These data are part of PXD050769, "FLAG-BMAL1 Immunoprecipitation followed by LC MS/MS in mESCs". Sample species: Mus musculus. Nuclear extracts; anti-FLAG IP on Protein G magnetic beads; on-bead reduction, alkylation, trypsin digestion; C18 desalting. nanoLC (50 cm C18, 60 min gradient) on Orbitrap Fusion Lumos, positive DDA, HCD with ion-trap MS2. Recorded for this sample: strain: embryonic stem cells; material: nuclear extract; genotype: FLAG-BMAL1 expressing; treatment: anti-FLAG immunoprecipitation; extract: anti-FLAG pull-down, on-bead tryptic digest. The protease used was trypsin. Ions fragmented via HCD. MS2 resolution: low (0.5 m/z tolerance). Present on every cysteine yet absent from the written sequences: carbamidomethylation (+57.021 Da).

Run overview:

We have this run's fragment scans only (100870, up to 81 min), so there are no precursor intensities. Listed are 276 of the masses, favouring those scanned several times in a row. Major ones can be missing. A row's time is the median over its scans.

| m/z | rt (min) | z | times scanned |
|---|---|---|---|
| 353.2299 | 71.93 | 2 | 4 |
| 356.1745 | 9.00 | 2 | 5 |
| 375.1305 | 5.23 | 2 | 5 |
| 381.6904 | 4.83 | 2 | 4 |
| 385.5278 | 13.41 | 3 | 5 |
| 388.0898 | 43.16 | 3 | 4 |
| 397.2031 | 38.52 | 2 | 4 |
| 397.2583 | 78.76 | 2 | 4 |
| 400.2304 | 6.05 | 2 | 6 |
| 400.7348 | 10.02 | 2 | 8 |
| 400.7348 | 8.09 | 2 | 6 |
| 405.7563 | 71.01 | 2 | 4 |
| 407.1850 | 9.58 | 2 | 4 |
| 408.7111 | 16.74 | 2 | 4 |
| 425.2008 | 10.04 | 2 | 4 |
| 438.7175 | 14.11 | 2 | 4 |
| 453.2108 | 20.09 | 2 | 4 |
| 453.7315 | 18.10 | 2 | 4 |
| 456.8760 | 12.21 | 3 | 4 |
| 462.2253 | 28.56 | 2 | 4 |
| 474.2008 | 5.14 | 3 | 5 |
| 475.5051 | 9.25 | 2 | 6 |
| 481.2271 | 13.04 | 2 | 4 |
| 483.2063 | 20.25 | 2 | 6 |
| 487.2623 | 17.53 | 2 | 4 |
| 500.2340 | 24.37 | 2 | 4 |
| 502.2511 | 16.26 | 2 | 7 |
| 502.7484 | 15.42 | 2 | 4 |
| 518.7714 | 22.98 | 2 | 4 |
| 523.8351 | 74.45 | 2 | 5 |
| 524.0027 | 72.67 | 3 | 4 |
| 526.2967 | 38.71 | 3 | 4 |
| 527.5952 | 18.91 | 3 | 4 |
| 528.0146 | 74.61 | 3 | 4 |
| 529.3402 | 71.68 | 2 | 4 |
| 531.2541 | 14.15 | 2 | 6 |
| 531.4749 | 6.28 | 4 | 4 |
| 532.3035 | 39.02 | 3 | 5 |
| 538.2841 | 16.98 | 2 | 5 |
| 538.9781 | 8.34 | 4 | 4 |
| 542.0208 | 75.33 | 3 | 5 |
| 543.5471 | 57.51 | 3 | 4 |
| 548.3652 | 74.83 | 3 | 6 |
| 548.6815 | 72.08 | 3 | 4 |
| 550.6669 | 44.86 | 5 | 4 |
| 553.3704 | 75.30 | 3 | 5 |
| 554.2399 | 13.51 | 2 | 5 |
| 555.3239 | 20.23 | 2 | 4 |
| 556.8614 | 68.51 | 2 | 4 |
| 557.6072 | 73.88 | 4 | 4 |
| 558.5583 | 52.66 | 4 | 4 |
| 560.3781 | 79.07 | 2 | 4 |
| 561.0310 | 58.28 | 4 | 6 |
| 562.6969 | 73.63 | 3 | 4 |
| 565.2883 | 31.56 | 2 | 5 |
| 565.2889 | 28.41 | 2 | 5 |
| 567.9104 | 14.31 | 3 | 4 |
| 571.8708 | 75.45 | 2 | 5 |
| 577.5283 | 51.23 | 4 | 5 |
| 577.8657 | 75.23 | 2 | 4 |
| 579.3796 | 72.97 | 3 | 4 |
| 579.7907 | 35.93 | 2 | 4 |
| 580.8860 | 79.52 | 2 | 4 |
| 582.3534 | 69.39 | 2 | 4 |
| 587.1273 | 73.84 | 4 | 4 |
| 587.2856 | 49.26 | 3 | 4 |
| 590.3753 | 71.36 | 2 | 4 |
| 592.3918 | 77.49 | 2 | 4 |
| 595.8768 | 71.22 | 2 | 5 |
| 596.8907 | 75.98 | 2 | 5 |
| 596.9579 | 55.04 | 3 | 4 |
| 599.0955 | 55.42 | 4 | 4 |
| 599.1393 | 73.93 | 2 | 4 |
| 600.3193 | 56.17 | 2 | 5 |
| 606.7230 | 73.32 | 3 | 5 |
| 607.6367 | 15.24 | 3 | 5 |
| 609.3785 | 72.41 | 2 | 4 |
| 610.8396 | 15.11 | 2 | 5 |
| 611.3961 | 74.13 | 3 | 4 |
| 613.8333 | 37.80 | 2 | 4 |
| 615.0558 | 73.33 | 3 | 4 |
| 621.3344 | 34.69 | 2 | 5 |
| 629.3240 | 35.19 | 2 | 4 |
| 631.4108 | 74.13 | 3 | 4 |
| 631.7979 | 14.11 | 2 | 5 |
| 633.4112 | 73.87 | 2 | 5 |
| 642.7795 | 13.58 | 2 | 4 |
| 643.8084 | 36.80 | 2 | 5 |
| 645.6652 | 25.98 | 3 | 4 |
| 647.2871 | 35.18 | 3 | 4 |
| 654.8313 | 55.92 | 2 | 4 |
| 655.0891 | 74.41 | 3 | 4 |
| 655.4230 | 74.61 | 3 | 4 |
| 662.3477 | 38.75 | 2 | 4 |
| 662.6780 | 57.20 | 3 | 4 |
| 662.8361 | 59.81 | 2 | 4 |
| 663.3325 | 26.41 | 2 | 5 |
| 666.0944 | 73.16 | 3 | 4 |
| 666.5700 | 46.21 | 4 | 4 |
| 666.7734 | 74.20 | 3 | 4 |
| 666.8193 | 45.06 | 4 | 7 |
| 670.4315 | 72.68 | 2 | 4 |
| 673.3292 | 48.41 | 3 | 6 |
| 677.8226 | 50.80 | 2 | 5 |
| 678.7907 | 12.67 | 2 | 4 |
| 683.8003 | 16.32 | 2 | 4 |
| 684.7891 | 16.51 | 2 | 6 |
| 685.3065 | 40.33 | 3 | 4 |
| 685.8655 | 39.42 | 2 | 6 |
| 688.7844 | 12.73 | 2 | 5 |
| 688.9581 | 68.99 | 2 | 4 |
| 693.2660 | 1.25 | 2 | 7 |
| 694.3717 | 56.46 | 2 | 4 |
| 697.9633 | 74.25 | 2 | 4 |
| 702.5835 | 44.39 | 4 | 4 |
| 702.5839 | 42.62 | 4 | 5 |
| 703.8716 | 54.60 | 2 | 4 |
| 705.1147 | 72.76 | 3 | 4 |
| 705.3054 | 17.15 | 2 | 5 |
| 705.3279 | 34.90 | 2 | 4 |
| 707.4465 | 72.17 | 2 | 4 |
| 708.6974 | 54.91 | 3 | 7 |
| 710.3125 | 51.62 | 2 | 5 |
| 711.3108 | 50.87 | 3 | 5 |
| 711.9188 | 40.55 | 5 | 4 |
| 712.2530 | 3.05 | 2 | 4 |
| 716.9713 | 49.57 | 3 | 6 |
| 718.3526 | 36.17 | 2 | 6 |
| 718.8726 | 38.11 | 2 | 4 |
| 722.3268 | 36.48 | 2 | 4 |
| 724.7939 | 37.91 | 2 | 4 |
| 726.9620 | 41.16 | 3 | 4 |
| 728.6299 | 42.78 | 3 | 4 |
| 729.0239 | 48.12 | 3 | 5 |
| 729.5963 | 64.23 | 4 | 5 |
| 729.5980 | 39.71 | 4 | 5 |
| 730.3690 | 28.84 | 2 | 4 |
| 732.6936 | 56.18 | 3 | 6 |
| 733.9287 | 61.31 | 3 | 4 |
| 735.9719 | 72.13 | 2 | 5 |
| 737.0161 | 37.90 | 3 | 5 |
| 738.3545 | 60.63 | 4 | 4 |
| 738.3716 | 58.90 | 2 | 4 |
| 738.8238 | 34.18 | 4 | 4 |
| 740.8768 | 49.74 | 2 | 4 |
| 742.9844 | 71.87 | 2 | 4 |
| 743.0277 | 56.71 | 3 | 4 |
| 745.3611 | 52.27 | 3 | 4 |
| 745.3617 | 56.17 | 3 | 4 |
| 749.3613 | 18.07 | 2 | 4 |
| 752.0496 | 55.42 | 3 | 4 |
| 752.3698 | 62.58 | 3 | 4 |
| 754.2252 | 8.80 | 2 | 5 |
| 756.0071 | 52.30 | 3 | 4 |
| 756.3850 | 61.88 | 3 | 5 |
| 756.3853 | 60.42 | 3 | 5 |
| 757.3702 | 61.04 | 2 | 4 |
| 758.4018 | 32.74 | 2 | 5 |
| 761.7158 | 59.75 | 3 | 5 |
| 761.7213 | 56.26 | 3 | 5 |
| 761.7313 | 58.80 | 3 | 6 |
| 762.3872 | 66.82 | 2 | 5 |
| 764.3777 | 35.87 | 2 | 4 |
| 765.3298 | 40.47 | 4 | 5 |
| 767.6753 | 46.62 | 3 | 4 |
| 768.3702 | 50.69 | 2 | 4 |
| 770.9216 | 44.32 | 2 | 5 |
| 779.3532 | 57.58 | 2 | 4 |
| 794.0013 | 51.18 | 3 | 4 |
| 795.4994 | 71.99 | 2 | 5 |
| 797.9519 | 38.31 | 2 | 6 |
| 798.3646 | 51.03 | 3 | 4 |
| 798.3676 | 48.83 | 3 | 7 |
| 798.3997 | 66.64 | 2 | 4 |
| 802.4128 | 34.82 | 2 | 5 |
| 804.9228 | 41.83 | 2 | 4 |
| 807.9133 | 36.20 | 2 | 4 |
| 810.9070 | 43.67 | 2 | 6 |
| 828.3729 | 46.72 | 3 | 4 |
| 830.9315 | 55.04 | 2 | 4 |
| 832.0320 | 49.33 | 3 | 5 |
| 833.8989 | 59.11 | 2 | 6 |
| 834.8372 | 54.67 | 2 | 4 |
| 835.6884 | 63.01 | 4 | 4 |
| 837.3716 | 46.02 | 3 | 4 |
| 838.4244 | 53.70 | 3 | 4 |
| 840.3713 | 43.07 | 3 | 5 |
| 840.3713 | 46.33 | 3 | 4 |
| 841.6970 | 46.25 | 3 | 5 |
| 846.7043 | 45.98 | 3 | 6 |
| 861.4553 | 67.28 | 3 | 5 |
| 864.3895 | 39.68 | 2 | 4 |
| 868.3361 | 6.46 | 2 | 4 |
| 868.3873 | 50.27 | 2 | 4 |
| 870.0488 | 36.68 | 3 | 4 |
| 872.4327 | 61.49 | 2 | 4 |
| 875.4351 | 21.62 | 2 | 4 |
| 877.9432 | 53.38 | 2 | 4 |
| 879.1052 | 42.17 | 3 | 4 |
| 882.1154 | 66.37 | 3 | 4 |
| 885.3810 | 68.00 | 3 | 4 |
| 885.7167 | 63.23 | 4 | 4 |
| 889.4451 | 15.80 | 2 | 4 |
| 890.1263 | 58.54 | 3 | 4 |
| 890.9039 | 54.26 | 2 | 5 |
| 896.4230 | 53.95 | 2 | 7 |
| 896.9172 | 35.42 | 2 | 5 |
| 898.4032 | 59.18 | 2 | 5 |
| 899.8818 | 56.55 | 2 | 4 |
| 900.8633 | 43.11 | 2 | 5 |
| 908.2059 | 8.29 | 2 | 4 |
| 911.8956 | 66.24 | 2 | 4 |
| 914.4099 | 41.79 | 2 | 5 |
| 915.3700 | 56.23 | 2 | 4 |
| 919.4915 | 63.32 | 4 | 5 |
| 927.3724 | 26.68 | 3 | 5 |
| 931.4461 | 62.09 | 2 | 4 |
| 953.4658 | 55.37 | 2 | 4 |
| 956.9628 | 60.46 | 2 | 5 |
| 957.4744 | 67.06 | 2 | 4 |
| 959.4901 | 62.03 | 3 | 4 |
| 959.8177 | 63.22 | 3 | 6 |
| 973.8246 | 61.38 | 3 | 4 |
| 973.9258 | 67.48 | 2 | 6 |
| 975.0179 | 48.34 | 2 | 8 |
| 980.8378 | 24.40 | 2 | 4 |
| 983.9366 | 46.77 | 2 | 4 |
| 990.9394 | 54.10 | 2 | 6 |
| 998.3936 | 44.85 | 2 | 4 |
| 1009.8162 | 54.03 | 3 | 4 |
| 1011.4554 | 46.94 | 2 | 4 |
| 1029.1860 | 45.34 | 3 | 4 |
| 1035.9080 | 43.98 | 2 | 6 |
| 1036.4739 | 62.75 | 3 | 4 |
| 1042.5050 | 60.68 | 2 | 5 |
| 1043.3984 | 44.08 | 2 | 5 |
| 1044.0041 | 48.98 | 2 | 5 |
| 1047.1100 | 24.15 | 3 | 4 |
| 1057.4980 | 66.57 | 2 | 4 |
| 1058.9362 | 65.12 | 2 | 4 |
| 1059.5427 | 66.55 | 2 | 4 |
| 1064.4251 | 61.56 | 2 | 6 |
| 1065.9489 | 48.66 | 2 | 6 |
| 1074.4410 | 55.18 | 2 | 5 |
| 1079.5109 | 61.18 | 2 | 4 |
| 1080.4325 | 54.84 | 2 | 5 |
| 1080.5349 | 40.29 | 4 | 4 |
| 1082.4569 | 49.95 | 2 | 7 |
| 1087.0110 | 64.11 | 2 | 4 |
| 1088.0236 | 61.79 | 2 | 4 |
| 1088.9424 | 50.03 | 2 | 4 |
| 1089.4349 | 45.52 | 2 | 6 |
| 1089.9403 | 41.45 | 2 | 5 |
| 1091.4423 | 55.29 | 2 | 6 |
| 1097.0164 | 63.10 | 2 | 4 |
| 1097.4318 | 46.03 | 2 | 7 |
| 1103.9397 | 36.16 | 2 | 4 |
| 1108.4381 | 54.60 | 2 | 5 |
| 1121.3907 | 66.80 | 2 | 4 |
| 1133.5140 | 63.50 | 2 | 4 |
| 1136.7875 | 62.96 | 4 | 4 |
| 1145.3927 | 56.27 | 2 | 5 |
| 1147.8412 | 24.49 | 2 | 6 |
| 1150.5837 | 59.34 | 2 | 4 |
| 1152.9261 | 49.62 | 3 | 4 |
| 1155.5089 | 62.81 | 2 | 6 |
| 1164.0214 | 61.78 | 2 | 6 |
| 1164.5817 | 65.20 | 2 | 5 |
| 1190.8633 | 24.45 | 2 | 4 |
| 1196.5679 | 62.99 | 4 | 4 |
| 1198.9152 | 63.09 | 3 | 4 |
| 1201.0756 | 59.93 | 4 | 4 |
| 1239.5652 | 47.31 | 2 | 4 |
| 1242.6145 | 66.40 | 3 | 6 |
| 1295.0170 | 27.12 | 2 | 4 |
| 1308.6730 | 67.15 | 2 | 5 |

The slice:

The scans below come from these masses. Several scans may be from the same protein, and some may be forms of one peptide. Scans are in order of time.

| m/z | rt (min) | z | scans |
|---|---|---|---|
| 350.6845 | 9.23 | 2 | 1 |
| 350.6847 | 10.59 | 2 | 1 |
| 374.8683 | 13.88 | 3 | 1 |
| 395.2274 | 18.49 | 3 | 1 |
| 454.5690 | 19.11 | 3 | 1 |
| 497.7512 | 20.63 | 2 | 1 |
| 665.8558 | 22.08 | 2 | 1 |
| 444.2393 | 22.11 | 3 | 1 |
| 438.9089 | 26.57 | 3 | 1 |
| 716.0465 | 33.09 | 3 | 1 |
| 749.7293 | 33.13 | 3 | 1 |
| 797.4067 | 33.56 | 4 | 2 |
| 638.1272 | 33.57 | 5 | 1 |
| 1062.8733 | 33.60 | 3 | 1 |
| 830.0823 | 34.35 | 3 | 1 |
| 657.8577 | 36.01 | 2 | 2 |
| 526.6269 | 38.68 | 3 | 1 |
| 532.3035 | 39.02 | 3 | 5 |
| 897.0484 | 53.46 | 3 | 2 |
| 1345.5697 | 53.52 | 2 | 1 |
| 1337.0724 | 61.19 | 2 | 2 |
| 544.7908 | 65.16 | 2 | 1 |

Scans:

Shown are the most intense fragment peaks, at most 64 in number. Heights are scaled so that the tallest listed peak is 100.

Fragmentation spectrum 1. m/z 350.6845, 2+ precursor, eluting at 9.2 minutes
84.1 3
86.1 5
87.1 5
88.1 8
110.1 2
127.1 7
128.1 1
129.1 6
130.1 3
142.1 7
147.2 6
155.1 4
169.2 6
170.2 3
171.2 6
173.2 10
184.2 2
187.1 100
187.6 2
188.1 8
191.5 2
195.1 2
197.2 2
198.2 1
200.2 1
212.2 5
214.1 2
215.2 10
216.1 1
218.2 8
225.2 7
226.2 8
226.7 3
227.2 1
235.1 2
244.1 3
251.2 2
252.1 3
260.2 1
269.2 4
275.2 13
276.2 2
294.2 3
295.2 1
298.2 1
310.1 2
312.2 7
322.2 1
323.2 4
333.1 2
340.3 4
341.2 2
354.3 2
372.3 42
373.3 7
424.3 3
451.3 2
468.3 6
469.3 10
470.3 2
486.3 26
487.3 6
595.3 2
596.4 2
Assignment: DVNPGAK
Confidence: high, 98%
Marked peaks:
ion	m/z
a1	88.1
y1-H2O	129.1
y1	147.2
a2	187.1
b2-H2O	197.2
b2	215.2
y2	218.2
y3	275.2
b3-NH3	312.2
y4-H2O	354.3
y4	372.3
y4 M+1	373.3
y5-H2O	468.3
y5-NH3	469.3
y5-NH3 M+1	470.3
y5	486.3
y5 M+1	487.3

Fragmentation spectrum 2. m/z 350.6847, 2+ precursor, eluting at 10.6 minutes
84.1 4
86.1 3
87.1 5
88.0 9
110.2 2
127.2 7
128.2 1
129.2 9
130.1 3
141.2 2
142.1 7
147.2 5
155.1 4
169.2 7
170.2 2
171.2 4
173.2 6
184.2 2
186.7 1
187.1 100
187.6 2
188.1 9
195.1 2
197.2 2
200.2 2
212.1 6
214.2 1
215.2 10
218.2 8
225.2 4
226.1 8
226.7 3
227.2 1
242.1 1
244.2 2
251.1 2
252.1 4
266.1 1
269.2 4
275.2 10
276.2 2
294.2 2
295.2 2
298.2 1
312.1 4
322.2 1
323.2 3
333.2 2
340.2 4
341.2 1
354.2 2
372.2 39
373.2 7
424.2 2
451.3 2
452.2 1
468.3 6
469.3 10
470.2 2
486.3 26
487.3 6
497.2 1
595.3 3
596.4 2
Same precursor as scan 1. The peaks in common include scan 1's b2, y1, y2, y3, y4 and y5.
Assignment: DVNPGAK
Confidence: high, 98%
Marked peaks:
ion	m/z
a1	88.0
y1-H2O	129.2
y1	147.2
a2	187.1
b2	215.2
y2	218.2
y3	275.2
b3-NH3	312.1
y4-H2O	354.2
y4	372.2
y4 M+1	373.2
y5-H2O	468.3
y5-NH3	469.3
y5-NH3 M+1	470.2
y5	486.3
y5 M+1	487.3

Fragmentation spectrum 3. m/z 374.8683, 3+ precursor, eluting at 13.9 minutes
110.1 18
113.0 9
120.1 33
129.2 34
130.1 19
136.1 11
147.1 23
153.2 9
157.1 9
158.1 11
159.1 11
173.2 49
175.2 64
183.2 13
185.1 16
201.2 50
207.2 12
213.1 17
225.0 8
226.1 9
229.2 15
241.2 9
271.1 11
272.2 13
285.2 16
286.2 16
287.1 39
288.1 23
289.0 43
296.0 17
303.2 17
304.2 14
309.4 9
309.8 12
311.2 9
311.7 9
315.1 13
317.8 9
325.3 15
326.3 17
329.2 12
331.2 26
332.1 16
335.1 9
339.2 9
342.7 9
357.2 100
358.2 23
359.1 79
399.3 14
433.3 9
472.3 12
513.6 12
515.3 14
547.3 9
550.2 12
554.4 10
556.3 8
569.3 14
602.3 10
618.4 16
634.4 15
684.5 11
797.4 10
Assignment: PDILDHERK
Confidence: high, 99%
Marked peaks:
ion	m/z
immonium H	110.1
y1-H2O	129.2
y1	147.1
a2	185.1
b2	213.1
y4++ or y2-H2O	285.2
y2	303.2
b3 or b8+++	326.3
y5++ or y8+++	342.7
y6++	399.3
y8++	513.6
b5	554.4
y4	569.3
y5	684.5
y6	797.4

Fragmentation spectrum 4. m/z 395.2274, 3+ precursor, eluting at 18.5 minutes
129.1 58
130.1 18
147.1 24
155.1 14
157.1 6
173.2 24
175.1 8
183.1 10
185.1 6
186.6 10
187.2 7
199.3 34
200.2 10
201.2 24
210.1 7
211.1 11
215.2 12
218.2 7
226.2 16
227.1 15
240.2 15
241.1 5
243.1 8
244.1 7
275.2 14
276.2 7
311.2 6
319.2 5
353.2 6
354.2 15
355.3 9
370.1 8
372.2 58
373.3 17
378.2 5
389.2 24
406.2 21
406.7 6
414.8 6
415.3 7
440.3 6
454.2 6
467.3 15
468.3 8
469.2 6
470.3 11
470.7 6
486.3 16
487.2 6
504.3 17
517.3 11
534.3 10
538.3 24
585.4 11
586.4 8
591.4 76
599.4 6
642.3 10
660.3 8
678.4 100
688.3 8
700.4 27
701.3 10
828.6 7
Against scan 2, this peptide measures about 483.31 Da heavier. The peaks in common include scan 2's y1, y2, y3, y4 and y5.
Assignment: LLEKDVNPGAK
Confidence: high, 99%
Marked peaks:
ion	m/z
y1-H2O	129.1
y1	147.1
y4++	186.6
a2	199.3
y2-NH3	201.2
y2	218.2
y3	275.2
y4-H2O	354.2
y4	372.2
y4 M+1	373.3
parent-H2O+++	389.2
y8++	414.8
b4-NH3	467.3
y5	486.3
y5 M+1	487.2
y6	585.4
b5	599.4
y7	700.4
y7 M+1	701.3
y8	828.6

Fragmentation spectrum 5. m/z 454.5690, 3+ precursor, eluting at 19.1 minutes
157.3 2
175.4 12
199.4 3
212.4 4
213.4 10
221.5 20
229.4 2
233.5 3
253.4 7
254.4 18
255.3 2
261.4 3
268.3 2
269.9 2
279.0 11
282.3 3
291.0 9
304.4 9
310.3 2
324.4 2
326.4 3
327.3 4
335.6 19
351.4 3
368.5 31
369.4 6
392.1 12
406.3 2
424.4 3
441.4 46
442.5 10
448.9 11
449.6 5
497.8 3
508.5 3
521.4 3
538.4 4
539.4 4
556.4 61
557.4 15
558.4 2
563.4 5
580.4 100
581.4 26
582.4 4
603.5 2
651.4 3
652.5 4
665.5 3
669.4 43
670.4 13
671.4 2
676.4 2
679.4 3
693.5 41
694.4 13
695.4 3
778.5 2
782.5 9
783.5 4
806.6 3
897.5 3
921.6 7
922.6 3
Assignment: RPNPDILDHER
Confidence: high, 99%
Marked peaks:
ion	m/z
y1	175.4
y3++	221.5
b2	254.4
y4++	279.0
b5++	291.0
y2	304.4
y5++	335.6
b3-NH3	351.4
b3	368.5
b3 M+1	369.4
y6++	392.1
y3-NH3	424.4
y3	441.4
y3 M+1	442.5
parent-H2O+++	448.9
y7++	449.6
y8++	497.8
y4-H2O	538.4
y4-NH3	539.4
y4	556.4
y4 M+1	557.4
b5	580.4
b5 M+1	581.4
y10++	603.5
y5	669.4
y5 M+1	670.4
b6	693.5
b6 M+1	694.4
y6	782.5
y6 M+1	783.5
b7	806.6
y7	897.5
b8	921.6
b8 M+1	922.6

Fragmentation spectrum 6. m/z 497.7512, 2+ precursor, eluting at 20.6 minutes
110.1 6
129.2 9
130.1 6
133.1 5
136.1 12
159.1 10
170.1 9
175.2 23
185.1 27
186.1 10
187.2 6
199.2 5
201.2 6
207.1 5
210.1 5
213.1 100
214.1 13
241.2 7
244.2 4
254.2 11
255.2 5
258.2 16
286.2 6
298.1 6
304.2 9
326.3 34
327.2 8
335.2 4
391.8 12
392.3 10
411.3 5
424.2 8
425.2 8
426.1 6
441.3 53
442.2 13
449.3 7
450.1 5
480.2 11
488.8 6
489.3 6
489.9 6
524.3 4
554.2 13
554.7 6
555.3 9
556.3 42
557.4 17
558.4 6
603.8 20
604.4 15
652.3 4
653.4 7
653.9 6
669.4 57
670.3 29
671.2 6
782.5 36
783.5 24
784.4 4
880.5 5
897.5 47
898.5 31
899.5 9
Compared with scan 3, this peptide measures about 128.10 Da lighter. Recurring here: that scan's b2 and b5. Moved by the same mass, divided by the ion's charge: that scan's y2 to 175.2 (y1 here), y4 to 441.3 (y3 here), y5 to 556.3 (y4 here), y6 to 669.4 (y5 here), y6++ to 335.2 (y5++ here).
Assignment: PDILDHER
Confidence: high, 99%
Marked peaks:
ion	m/z
immonium H	110.1
y1	175.2
a2	185.1
b2	213.1
y2-H2O	286.2
a3	298.1
y2	304.2
b3	326.3
y5++	335.2
y6++	391.8
a4	411.3
y3-NH3	424.2
y3	441.3
y3 M+1	442.2
y7++	449.3
parent-H2O++	488.8
b5	554.2
y4	556.3
y4 M+1	557.4
y5-NH3	652.3
y5	669.4
y5 M+1	670.3
y6	782.5
y6 M+1	783.5
y7-NH3	880.5
y7	897.5
y7 M+1	898.5

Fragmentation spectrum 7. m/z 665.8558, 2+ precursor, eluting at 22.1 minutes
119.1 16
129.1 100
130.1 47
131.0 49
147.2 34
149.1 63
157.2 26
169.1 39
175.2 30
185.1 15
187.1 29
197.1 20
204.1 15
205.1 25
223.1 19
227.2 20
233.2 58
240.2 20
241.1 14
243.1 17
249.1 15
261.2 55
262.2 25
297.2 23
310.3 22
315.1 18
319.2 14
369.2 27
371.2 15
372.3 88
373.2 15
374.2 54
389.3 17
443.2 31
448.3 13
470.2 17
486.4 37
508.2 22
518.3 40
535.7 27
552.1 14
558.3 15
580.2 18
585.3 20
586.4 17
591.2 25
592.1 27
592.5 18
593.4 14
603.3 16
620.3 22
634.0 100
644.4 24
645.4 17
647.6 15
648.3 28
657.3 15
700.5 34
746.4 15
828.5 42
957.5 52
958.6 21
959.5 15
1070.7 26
Against scan 4, the neutral mass is about 147.04 Da heavier. Shared peaks include scan 4's y1, y4, y5, y7 and y8. Shifted by that mass: scan 4's b5 to 746.4 (b6 here).
Assignment: M[+15.9949]LLEKDVNPGAK
Confidence: high, 99%
Marked peaks:
ion	m/z
y1-H2O	129.1
y1	147.2
a2	233.2
b2-H2O	243.1
b2	261.2
y4	372.3
y4 M+1	373.2
b3	374.2
y5	486.4
y11++	592.5
a5	603.3
y7	700.5
b6	746.4
y8	828.5
y9	957.5
y9 M+1	958.6
y10	1070.7

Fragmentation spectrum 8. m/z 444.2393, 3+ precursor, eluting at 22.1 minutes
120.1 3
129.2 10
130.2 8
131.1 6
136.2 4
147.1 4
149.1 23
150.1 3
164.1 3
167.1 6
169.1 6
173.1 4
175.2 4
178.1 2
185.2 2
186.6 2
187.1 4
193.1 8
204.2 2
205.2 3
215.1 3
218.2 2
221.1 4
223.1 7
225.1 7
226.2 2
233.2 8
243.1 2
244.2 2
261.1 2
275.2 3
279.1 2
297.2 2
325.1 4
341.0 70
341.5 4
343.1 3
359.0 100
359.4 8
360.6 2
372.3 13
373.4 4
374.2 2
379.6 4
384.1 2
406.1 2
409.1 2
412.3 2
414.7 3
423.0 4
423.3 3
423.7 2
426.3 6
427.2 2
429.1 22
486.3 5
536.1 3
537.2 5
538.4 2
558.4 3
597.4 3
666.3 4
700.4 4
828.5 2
The same neutral mass as scan 7, in a different charge state and at about the same time. The peaks in common include that scan's b2, y1, y4, y5 and y7.
Assignment: M[+15.9949]LLEKDVNPGAK
Confidence: high, 99%
Marked peaks:
ion	m/z
a1	120.1
y1-H2O	129.2
y1	147.1
a2	233.2
b2	261.1
y3	275.2
y4	372.3
y4 M+1	373.4
y5	486.3
y7	700.4

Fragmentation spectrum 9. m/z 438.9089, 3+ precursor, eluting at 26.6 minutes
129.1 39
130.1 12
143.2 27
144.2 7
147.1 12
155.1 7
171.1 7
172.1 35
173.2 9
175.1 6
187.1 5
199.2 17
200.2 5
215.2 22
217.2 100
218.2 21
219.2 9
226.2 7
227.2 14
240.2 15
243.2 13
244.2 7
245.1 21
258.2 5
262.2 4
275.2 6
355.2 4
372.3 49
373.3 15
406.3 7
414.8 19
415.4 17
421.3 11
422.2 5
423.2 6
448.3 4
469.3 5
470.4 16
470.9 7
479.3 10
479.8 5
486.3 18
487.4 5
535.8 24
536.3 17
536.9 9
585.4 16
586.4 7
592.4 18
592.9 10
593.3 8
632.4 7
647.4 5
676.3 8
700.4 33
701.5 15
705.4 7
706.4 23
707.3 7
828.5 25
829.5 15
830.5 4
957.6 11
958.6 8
Relative to scan 8, the neutral mass is about 15.99 Da lighter. The peaks in common include that scan's y1, y3, y4, y5 and y7. Moved by the same mass: scan 8's b2 to 245.1.
Assignment: MLLEKDVNPGAK
Confidence: high, 99%
Marked peaks:
ion	m/z
y1-H2O	129.1
y1	147.1
a2	217.2
y2	218.2
b2-H2O	227.2
b2	245.1
y3-NH3	258.2
y3	275.2
y4	372.3
y4 M+1	373.3
y8++	414.8
y9++	479.3
y5	486.3
y10++	535.8
y6	585.4
y6 M+1	586.4
y11++	592.4
y7	700.4
y7 M+1	701.5
y8	828.5
y9	957.6
y9 M+1	958.6

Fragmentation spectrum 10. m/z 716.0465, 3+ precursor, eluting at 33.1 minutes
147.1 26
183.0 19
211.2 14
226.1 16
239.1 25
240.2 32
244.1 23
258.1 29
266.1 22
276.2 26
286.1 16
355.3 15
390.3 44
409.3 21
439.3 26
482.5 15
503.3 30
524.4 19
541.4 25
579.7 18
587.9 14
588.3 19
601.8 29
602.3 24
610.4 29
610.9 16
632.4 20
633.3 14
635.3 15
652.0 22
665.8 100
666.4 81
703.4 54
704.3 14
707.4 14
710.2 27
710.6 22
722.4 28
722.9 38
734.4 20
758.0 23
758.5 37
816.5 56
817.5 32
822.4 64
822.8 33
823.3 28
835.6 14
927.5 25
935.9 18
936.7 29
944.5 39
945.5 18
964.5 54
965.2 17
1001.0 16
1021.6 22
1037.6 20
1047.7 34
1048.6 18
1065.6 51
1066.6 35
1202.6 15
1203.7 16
Assignment: PGQRPVVTETHQLAELNEK
Confidence: high, 99%
Marked peaks:
ion	m/z
y1	147.1
b3-NH3	266.1
y2	276.2
y3	390.3
b4	439.3
y4	503.3
b10-H2O++	524.4
y9++	541.4
b11++	601.8
y5	632.4
b6	635.3
b12++	665.8
y6	703.4
y6 M+1	704.3
parent-H2O+++	710.2
b13++	722.4
b7	734.4
b14++	758.0
y7	816.5
y7 M+1	817.5
b15++	822.4
b8	835.6
b17++	935.9
y8	944.5
y8 M+1	945.5
b9	964.5
b18++	1001.0
b10	1065.6
b10 M+1	1066.6
b11	1202.6

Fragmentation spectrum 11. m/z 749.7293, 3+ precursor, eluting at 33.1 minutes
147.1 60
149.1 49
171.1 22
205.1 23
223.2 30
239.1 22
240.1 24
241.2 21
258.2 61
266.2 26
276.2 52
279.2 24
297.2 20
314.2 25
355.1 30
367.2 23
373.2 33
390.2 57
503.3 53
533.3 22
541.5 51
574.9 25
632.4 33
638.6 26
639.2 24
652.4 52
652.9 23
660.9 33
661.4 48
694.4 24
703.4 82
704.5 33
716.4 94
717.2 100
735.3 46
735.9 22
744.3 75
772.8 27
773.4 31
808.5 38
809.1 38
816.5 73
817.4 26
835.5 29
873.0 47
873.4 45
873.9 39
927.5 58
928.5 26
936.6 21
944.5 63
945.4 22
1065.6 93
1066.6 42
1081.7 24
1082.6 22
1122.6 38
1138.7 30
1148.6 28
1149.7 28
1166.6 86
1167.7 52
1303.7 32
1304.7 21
Against scan 10, this peptide measures about 101.05 Da heavier. The peaks in common include scan 10's y2, y3, y4, y5, y6, y7, y8 and y9++. Shifted by that mass: that scan's b7 to 835.5 (b8 here), b8 to 936.6 (b9 here), b9 to 1065.6 (b10 here), b10 to 1166.6 (b11 here), b11 to 1303.7 (b12 here).
Assignment: TPGQRPVVTETHQLAELNEK
Confidence: high, 99%
Marked peaks:
ion	m/z
y1	147.1
a2	171.1
b3-NH3	239.1
y2	276.2
b4-NH3	367.2
y3	390.2
y4	503.3
b10++	533.3
y9++	541.5
b11-H2O++	574.9
y5	632.4
b12++	652.4
y6	703.4
y6 M+1	704.5
b13++ or y19+++	716.4
b14++	773.4
b15++	808.5
y7	816.5
y7 M+1	817.4
b8	835.5
b16++	873.0
b9	936.6
y8	944.5
y8 M+1	945.4
b10	1065.6
b10 M+1	1066.6
y9	1081.7
b11-H2O	1148.6
b11	1166.6
b11 M+1	1167.7
b12	1303.7
b12 M+1	1304.7

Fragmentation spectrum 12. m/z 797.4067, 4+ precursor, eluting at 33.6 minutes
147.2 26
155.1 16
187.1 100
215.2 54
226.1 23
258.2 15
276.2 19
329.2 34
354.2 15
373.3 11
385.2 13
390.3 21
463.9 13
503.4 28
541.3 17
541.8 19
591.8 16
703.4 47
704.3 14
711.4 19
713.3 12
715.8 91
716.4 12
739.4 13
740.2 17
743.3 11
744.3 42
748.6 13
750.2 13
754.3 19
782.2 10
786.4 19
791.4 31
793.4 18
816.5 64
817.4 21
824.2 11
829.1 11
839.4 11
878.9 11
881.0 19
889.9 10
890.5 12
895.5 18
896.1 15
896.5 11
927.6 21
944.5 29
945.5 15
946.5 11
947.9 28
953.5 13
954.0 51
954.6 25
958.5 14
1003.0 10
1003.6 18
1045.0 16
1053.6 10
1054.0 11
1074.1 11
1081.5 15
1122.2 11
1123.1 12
Relative to scan 11, the neutral mass is about 939.43 Da heavier. The peaks in common include that scan's y1, y2, y3, y4, y6, y7, y8 and y9. Moved by the same mass, divided by the ion's charge: that scan's b10++ to 1003.0 (b19++ here), b12++ to 1122.2 (b21++ here).
Assignment: DVNPGAKEETPGQRPVVTETHQLAELNEK
Confidence: high, 99%
Marked peaks:
ion	m/z
y1	147.2
a2	187.1
b2	215.2
y2-H2O	258.2
y2	276.2
b3	329.2
y3-NH3	373.3
y3	390.3
y4	503.4
y6	703.4
y6 M+1	704.3
b22+++	791.4
y7	816.5
y7 M+1	817.4
y8-NH3	927.6
y8	944.5
y8 M+1	945.5
b19++	1003.0
b20++	1053.6
y9	1081.5
b21++	1122.2

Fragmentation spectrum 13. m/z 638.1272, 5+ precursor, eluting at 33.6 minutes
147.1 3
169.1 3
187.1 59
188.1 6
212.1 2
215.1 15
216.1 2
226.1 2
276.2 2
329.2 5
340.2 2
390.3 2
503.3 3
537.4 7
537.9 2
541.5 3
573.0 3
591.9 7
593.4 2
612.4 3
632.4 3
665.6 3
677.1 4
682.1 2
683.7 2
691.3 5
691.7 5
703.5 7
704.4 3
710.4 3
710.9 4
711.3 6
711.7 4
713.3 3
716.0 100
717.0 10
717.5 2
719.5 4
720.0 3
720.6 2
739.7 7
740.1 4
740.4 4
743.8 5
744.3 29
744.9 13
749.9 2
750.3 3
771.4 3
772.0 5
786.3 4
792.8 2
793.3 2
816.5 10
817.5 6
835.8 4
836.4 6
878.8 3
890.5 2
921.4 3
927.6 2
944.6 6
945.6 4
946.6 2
The same neutral mass as scan 12, at another charge and at about the same time. The peaks in common include scan 12's b3, y1, y2, y3, y4, y6, y7 and y8.
Assignment: DVNPGAKEETPGQRPVVTETHQLAELNEK
Confidence: high, 99%
Marked peaks:
ion	m/z
y1	147.1
a2	187.1
b2	215.1
y2	276.2
b3	329.2
y3	390.3
y4	503.3
y5	632.4
y6	703.5
y6 M+1	704.4
y19+++	716.0
b14++	740.4
y7	816.5
y7 M+1	817.5
y8	944.6
y8 M+1	945.6

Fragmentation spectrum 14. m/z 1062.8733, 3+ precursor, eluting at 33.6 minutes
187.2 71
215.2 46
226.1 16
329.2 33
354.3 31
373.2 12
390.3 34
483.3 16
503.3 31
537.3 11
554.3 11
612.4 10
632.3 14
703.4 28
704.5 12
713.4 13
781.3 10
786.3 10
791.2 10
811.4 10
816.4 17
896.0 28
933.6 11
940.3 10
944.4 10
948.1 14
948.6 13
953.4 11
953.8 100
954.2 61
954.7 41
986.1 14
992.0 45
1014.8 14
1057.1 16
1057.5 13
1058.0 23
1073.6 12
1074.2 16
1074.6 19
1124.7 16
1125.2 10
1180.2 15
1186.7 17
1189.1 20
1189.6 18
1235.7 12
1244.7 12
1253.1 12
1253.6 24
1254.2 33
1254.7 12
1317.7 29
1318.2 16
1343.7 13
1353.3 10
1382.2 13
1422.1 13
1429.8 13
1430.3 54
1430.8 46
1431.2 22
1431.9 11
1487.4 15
Same neutral mass as scan 12, in a different charge state and at about the same time. The peaks in common include that scan's b2, b3, b22+++, y3, y4, y6, y7 and y8.
Assignment: DVNPGAKEETPGQRPVVTETHQLAELNEK
Confidence: high, 99%
Marked peaks:
ion	m/z
a2	187.2
b2	215.2
b3	329.2
y3-NH3	373.2
y3	390.3
b5	483.3
y4	503.3
b6-NH3	537.3
b6	554.3
y5	632.3
y6	703.4
y6 M+1	704.5
b22+++	791.2
b8	811.4
y7	816.4
y8	944.4
y26+++	953.8
parent-H2O+++	1057.1
y19++	1073.6
y21++	1189.1
y22++	1253.6
y24-H2O++	1343.7
y26++	1429.8

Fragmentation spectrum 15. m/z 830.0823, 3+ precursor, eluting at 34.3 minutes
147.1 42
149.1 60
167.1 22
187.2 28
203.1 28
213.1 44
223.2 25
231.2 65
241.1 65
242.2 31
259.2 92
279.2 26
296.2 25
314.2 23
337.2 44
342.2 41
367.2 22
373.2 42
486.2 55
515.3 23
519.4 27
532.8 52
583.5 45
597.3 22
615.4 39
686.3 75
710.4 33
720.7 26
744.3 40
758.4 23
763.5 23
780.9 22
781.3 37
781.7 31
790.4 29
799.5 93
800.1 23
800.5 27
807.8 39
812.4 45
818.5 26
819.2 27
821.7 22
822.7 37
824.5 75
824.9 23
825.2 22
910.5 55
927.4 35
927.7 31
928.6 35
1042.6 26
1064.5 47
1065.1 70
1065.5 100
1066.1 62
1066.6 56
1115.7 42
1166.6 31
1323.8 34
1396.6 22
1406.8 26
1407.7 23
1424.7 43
Assignment: EETPGQRPVVTETHQLAELN[-17.0265]EK
Confidence: medium, 75%
Marked peaks:
ion	m/z
y1	147.1
y3++	187.2
a2	231.2
b2-H2O	241.1
b2	259.2
y3	373.2
y4	486.2
y9++	532.8
y10++	583.5
y5-H2O	597.3
y5	615.4
y6	686.3
y19+++	710.4
y20+++	744.3
b14++ or b21+++	781.7
y7	799.5
parent-H2O+++	824.5
y8	927.4
y9	1064.5
y19++	1065.1
y20++	1115.7
b12	1323.8
b13-H2O	1406.8
b13-H2O M+1	1407.7
b13	1424.7

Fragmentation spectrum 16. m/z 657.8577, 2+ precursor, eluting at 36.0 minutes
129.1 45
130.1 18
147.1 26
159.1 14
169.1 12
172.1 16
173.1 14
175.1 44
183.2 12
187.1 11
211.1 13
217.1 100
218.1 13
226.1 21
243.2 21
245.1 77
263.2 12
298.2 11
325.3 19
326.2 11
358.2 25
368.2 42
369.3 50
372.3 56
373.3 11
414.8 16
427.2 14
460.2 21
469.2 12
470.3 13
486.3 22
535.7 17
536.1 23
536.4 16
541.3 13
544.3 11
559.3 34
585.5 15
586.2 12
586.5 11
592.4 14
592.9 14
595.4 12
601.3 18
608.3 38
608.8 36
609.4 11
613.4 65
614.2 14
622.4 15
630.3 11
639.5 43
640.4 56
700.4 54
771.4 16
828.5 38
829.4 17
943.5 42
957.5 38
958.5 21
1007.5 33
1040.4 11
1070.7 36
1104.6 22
Same neutral mass as scan 9, at another charge, but 9 min later. Shared peaks include scan 9's y5, y6, y7, y8, y8++, y9, y10++ and y11++.
Assignment: MLLEKDVNPGAK
Confidence: high, 99%
Marked peaks:
ion	m/z
y1-H2O	129.1
y1	147.1
a2	217.1
b2	245.1
b3	358.2
y4	372.3
y4 M+1	373.3
y8++	414.8
b4-H2O or y5-NH3	469.2
b4-NH3 or y9-H2O++	470.3
y5	486.3
y10++	536.1
y6	585.5
y11++	592.4
y7	700.4
y8	828.5
b8	943.5
y9	957.5
y9 M+1	958.5
b9	1040.4
y10	1070.7

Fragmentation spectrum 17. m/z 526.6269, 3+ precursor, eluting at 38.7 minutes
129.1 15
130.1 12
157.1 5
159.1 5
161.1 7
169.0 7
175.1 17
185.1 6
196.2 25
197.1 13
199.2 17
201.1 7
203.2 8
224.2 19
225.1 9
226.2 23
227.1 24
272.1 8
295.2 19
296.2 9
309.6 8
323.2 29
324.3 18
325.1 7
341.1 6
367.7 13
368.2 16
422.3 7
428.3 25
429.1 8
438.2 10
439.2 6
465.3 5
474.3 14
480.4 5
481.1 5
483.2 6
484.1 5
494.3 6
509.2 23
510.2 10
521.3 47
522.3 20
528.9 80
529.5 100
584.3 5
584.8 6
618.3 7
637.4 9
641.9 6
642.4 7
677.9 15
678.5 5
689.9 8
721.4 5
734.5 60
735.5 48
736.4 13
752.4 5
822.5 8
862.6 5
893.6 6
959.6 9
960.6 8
Assignment: [-17.0265]-QIAPEPPKPYSLVR
Confidence: high, 99%
Marked peaks:
ion	m/z
y1-H2O	157.1
y1	175.1
y6++	367.7
y11+++	428.3
y4	474.3
y8++	480.4
y9++	528.9
y5	637.4
y11++	641.9
y6	734.5
y7	862.6
y8	959.6

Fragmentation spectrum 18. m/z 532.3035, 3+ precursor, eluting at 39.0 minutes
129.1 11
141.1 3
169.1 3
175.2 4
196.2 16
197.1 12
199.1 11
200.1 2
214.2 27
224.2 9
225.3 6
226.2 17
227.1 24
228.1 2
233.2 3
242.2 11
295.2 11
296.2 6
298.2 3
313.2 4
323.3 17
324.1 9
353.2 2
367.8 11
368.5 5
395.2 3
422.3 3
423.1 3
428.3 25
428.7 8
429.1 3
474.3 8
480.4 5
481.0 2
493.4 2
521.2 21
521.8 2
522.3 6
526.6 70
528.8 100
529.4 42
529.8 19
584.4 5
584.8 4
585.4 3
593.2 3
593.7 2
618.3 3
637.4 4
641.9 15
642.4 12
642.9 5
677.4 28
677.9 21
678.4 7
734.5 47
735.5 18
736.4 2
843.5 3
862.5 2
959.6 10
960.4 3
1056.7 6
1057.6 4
Against scan 17, the neutral mass is about 17.03 Da heavier. Shared peaks include scan 17's y4, y5, y6, y7, y8, y9++, y11++ and y11+++.
Assignment: QIAPEPPKPYSLVR
Confidence: high, 99%
Marked peaks:
ion	m/z
y1	175.2
a2	214.2
b2-H2O	224.2
b2	242.2
b3-H2O	295.2
b3	313.2
y11+++	428.3
y4	474.3
b5-H2O	521.2
parent-H2O+++	526.6
y9++	528.8
b6-H2O	618.3
y5	637.4
y11++	641.9
y12++	677.4
y6	734.5
y6 M+1	735.5
b8-H2O	843.5
y7	862.5
y8	959.6
y8 M+1	960.4
y9	1056.7
y9 M+1	1057.6

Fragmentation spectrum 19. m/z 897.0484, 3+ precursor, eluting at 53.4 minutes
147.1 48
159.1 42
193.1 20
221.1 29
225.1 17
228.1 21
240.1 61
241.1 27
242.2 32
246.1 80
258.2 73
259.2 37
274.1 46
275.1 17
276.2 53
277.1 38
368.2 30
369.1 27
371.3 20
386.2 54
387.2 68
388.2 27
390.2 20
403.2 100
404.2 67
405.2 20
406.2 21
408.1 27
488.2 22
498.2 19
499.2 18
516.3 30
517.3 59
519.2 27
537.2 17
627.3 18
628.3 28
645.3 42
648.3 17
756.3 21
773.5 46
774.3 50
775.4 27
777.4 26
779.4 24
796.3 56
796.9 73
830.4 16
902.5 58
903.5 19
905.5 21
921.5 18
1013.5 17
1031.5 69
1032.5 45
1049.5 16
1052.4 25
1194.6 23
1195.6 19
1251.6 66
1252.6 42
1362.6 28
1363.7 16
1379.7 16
Assignment: CLELEEM[+15.9949]MEEQGYEEQQIQEK
Confidence: medium, 70%
Other possibilities: CLELEEMM[+15.9949]EEQGYEEQQIQEK (very low, 30%)
Marked peaks under the best match:
ion	m/z
y1	147.1
a2	246.1
b2	274.1
y2	276.2
y6++ or y3-NH3	387.2
b3	403.2
y3	404.2
y3 M+1	405.2
b4-H2O	498.2
b4	516.3
y4	517.3
b5-H2O or y5-H2O	627.3
y5-NH3 or b5-NH3	628.3
y5 or b5	645.3
b6-H2O or y6-NH3	756.3
y6	773.5
b6	774.3
b6 M+1	775.4
y7	902.5
y7 M+1	903.5
b7	921.5
y8-H2O	1013.5
y8	1031.5
y8 M+1	1032.5
b8	1052.4
y9	1194.6
y9 M+1	1195.6
y10	1251.6
y10 M+1	1252.6
y11-NH3	1362.6
y11-NH3 M+1	1363.7
y11	1379.7

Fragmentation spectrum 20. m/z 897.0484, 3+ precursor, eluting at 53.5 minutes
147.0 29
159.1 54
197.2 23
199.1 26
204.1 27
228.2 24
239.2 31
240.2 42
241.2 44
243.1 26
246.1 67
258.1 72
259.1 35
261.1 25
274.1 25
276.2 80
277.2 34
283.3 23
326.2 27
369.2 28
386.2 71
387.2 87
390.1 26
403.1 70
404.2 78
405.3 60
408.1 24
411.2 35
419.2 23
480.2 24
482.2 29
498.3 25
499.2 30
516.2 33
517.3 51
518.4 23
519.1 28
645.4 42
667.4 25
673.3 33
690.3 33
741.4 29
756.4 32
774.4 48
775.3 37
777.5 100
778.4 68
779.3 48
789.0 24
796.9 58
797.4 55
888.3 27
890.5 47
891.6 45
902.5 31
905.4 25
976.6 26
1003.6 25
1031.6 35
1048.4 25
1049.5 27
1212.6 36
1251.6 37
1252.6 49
Assignment: CLELEEMM[+15.9949]EEQGYEEQQIQEK
Confidence: fairly high, 90%
Other possibilities: CLELEEM[+15.9949]MEEQGYEEQQIQEK (very low, 5%)
Marked peaks under the best match:
ion	m/z
y1	147.0
a2	246.1
b2	274.1
y2	276.2
y6++ or y3-NH3	387.2
b3	403.1
y3	404.2
b4-H2O	498.3
y4-H2O or b4-NH3	499.2
b4	516.2
y4	517.3
y4 M+1	518.4
y5	645.4
y11++	690.3
b6-H2O	756.4
b6	774.4
y7	902.5
b7	905.4
y8	1031.6
y10	1251.6

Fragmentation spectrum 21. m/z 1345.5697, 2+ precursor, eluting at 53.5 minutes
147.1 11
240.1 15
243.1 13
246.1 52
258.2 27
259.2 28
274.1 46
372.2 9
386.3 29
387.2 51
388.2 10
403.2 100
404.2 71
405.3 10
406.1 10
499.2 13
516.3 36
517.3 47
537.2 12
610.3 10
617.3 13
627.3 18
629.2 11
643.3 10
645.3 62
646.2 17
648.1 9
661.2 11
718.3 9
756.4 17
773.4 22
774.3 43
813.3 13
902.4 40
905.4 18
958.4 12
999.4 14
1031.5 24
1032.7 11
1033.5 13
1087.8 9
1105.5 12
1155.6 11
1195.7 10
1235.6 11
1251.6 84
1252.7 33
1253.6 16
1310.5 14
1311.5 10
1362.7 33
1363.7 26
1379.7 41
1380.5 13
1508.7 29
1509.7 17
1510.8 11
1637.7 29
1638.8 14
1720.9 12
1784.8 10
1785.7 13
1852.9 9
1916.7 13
Assignment: CLELEEMM[+15.9949]EEQGYEEQQIQEK via the M+1 peak
Confidence: fairly high, 95%
Marked peaks:
ion	m/z
y1	147.1
a2	246.1
y2-H2O	258.2
y2-NH3	259.2
b2	274.1
y3-H2O	386.3
y3-NH3	387.2
y3-NH3 M+1	388.2
b3	403.2
y4-H2O or b4-NH3	499.2
b4	516.3
y4	517.3
a5	617.3
b5-H2O	627.3
y5 or b5	645.3
y6-NH3 or b6-H2O	756.4
y6	773.4
b6	774.3
y7	902.4
b7	905.4
y15++	958.4
y8	1031.5
y8 M+1	1032.7
y17++	1087.8
y10	1251.6
y10 M+1	1252.7
b10	1310.5
b10 M+1	1311.5
y11	1379.7
y11 M+1	1380.5
y12	1508.7
y12 M+1	1509.7
y13	1637.7
y13 M+1	1638.8
y14	1784.8
y14 M+1	1785.7
b15	1916.7

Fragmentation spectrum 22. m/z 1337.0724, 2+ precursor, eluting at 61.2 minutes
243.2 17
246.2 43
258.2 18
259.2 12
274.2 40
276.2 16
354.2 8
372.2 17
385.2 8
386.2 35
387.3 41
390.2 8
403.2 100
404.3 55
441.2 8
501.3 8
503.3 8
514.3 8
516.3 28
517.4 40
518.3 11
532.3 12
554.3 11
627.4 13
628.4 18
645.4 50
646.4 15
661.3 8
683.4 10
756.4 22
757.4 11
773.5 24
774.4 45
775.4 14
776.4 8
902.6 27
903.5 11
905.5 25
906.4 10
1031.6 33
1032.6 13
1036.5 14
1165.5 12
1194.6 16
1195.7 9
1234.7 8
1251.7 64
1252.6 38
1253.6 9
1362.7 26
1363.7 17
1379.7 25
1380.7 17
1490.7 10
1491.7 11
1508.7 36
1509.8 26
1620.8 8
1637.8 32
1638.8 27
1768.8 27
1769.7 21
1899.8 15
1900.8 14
Relative to scan 20, this peptide measures about 15.99 Da lighter. Recurring here: that scan's b6, b7, y2, y3, y4, y7, y8 and y10.
Assignment: CLELEEMMEEQGYEEQQIQEK
Confidence: high, 99%
Marked peaks:
ion	m/z
a2	246.2
y2-H2O	258.2
b2	274.2
y2	276.2
b3-H2O	385.2
y3-NH3	387.3
b3	403.2
y3	404.3
b4	516.3
y4	517.4
y4 M+1	518.3
b5-H2O	627.4
y5-NH3	628.4
y5 or b5	645.4
b6-H2O	756.4
b6-H2O M+1	757.4
y6	773.5
b6	774.4
b6 M+1	775.4
y7	902.6
y7 M+1	903.5
b7	905.5
b7 M+1	906.4
y8	1031.6
y8 M+1	1032.6
b8	1036.5
b9	1165.5
y9	1194.6
y9 M+1	1195.7
y10-NH3	1234.7
y10	1251.7
y10 M+1	1252.6
y11-NH3	1362.7
y11-NH3 M+1	1363.7
y11	1379.7
y11 M+1	1380.7
y12-H2O	1490.7
y12-NH3	1491.7
y12	1508.7
y12 M+1	1509.8
y13-NH3	1620.8
y13	1637.8
y13 M+1	1638.8
y14	1768.8
y14 M+1	1769.7
y15	1899.8
b15	1900.8

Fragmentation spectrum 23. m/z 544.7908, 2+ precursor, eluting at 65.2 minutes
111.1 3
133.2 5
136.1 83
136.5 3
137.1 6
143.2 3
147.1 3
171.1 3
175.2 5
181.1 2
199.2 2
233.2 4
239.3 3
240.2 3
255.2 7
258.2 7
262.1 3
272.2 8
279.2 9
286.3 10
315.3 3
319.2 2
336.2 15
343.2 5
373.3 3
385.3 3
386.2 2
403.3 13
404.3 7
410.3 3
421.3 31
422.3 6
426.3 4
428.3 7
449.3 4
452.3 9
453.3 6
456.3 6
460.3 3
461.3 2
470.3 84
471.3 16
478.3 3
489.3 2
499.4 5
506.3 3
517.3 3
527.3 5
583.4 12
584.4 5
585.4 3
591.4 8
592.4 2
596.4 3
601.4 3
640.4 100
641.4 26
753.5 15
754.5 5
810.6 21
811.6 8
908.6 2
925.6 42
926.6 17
Assignment: YN[+0.9840]GIGLPTPR
Confidence: high, 99%
Marked peaks:
ion	m/z
y1	175.2
y2-NH3	255.2
b2-NH3	262.1
y2	272.2
b2	279.2
b3-NH3	319.2
b3	336.2
y3	373.3
a4	421.3
b4	449.3
y4-H2O	452.3
y4	470.3
y4 M+1	471.3
a5	478.3
b5-NH3	489.3
b5	506.3
y5	583.4
y5 M+1	584.4
a6	591.4
b6-H2O	601.4
y6	640.4
y6 M+1	641.4
y7	753.5
y7 M+1	754.5
y8	810.6
y8 M+1	811.6
y9-NH3	908.6
y9	925.6
y9 M+1	926.6

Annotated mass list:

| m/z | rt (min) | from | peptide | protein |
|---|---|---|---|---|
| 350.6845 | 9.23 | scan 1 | DVNPGAK | Srrm2 |
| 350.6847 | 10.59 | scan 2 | DVNPGAK | Srrm2 |
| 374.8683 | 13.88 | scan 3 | PDILDHERK | Srrm2 |
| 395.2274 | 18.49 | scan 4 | LLEKDVNPGAK | Srrm2 |
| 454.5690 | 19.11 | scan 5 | RPNPDILDHER | Srrm2 |
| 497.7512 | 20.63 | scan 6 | PDILDHER | Srrm2 |
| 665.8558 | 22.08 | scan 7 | M[+15.9949]LLEKDVNPGAK | Srrm2 |
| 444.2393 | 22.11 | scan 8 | M[+15.9949]LLEKDVNPGAK | Srrm2 |
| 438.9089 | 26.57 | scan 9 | MLLEKDVNPGAK | Srrm2 |
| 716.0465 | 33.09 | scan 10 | PGQRPVVTETHQLAELNEK | Srrm2 |
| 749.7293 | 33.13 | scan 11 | TPGQRPVVTETHQLAELNEK | Srrm2 |
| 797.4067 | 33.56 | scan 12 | DVNPGAKEETPGQRPVVTETHQLAELNEK | Srrm2 |
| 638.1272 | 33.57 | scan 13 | DVNPGAKEETPGQRPVVTETHQLAELNEK | Srrm2 |
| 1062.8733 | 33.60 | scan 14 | DVNPGAKEETPGQRPVVTETHQLAELNEK | Srrm2 |
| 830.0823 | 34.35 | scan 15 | EETPGQRPVVTETHQLAELN[-17.0265]EK (uncertain) | Srrm2, if the peptide is right |
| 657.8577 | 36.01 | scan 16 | MLLEKDVNPGAK | Srrm2 |
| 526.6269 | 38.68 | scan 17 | [-17.0265]-QIAPEPPKPYSLVR | Srrm2 |
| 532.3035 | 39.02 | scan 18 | QIAPEPPKPYSLVR | Srrm2 |
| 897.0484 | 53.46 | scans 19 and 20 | CLELEEMM[+15.9949]EEQGYEEQQIQEK (site uncertain) | Srrm2 |
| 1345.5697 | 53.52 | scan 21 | CLELEEMM[+15.9949]EEQGYEEQQIQEK via the M+1 peak | Srrm2 |
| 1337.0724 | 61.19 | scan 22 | CLELEEMMEEQGYEEQQIQEK | Srrm2 |
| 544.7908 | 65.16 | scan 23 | YN[+0.9840]GIGLPTPR | Srrm2 |

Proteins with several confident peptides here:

- Scans 1, 2, 3, 4, 5, 6, 7, 8, 9, 10, 11, 12, 13, 14, 16, 17, 18, 19, 20, 21, 22 and 23: 12 peptides of Serine/arginine repetitive matrix protein 2 (Srrm2, Q8BTI8). These scans cover residues 2-11, 52-63, 70-90, 97-130 and 162-175 of its 2703 residues. Scan 15 may belong here too.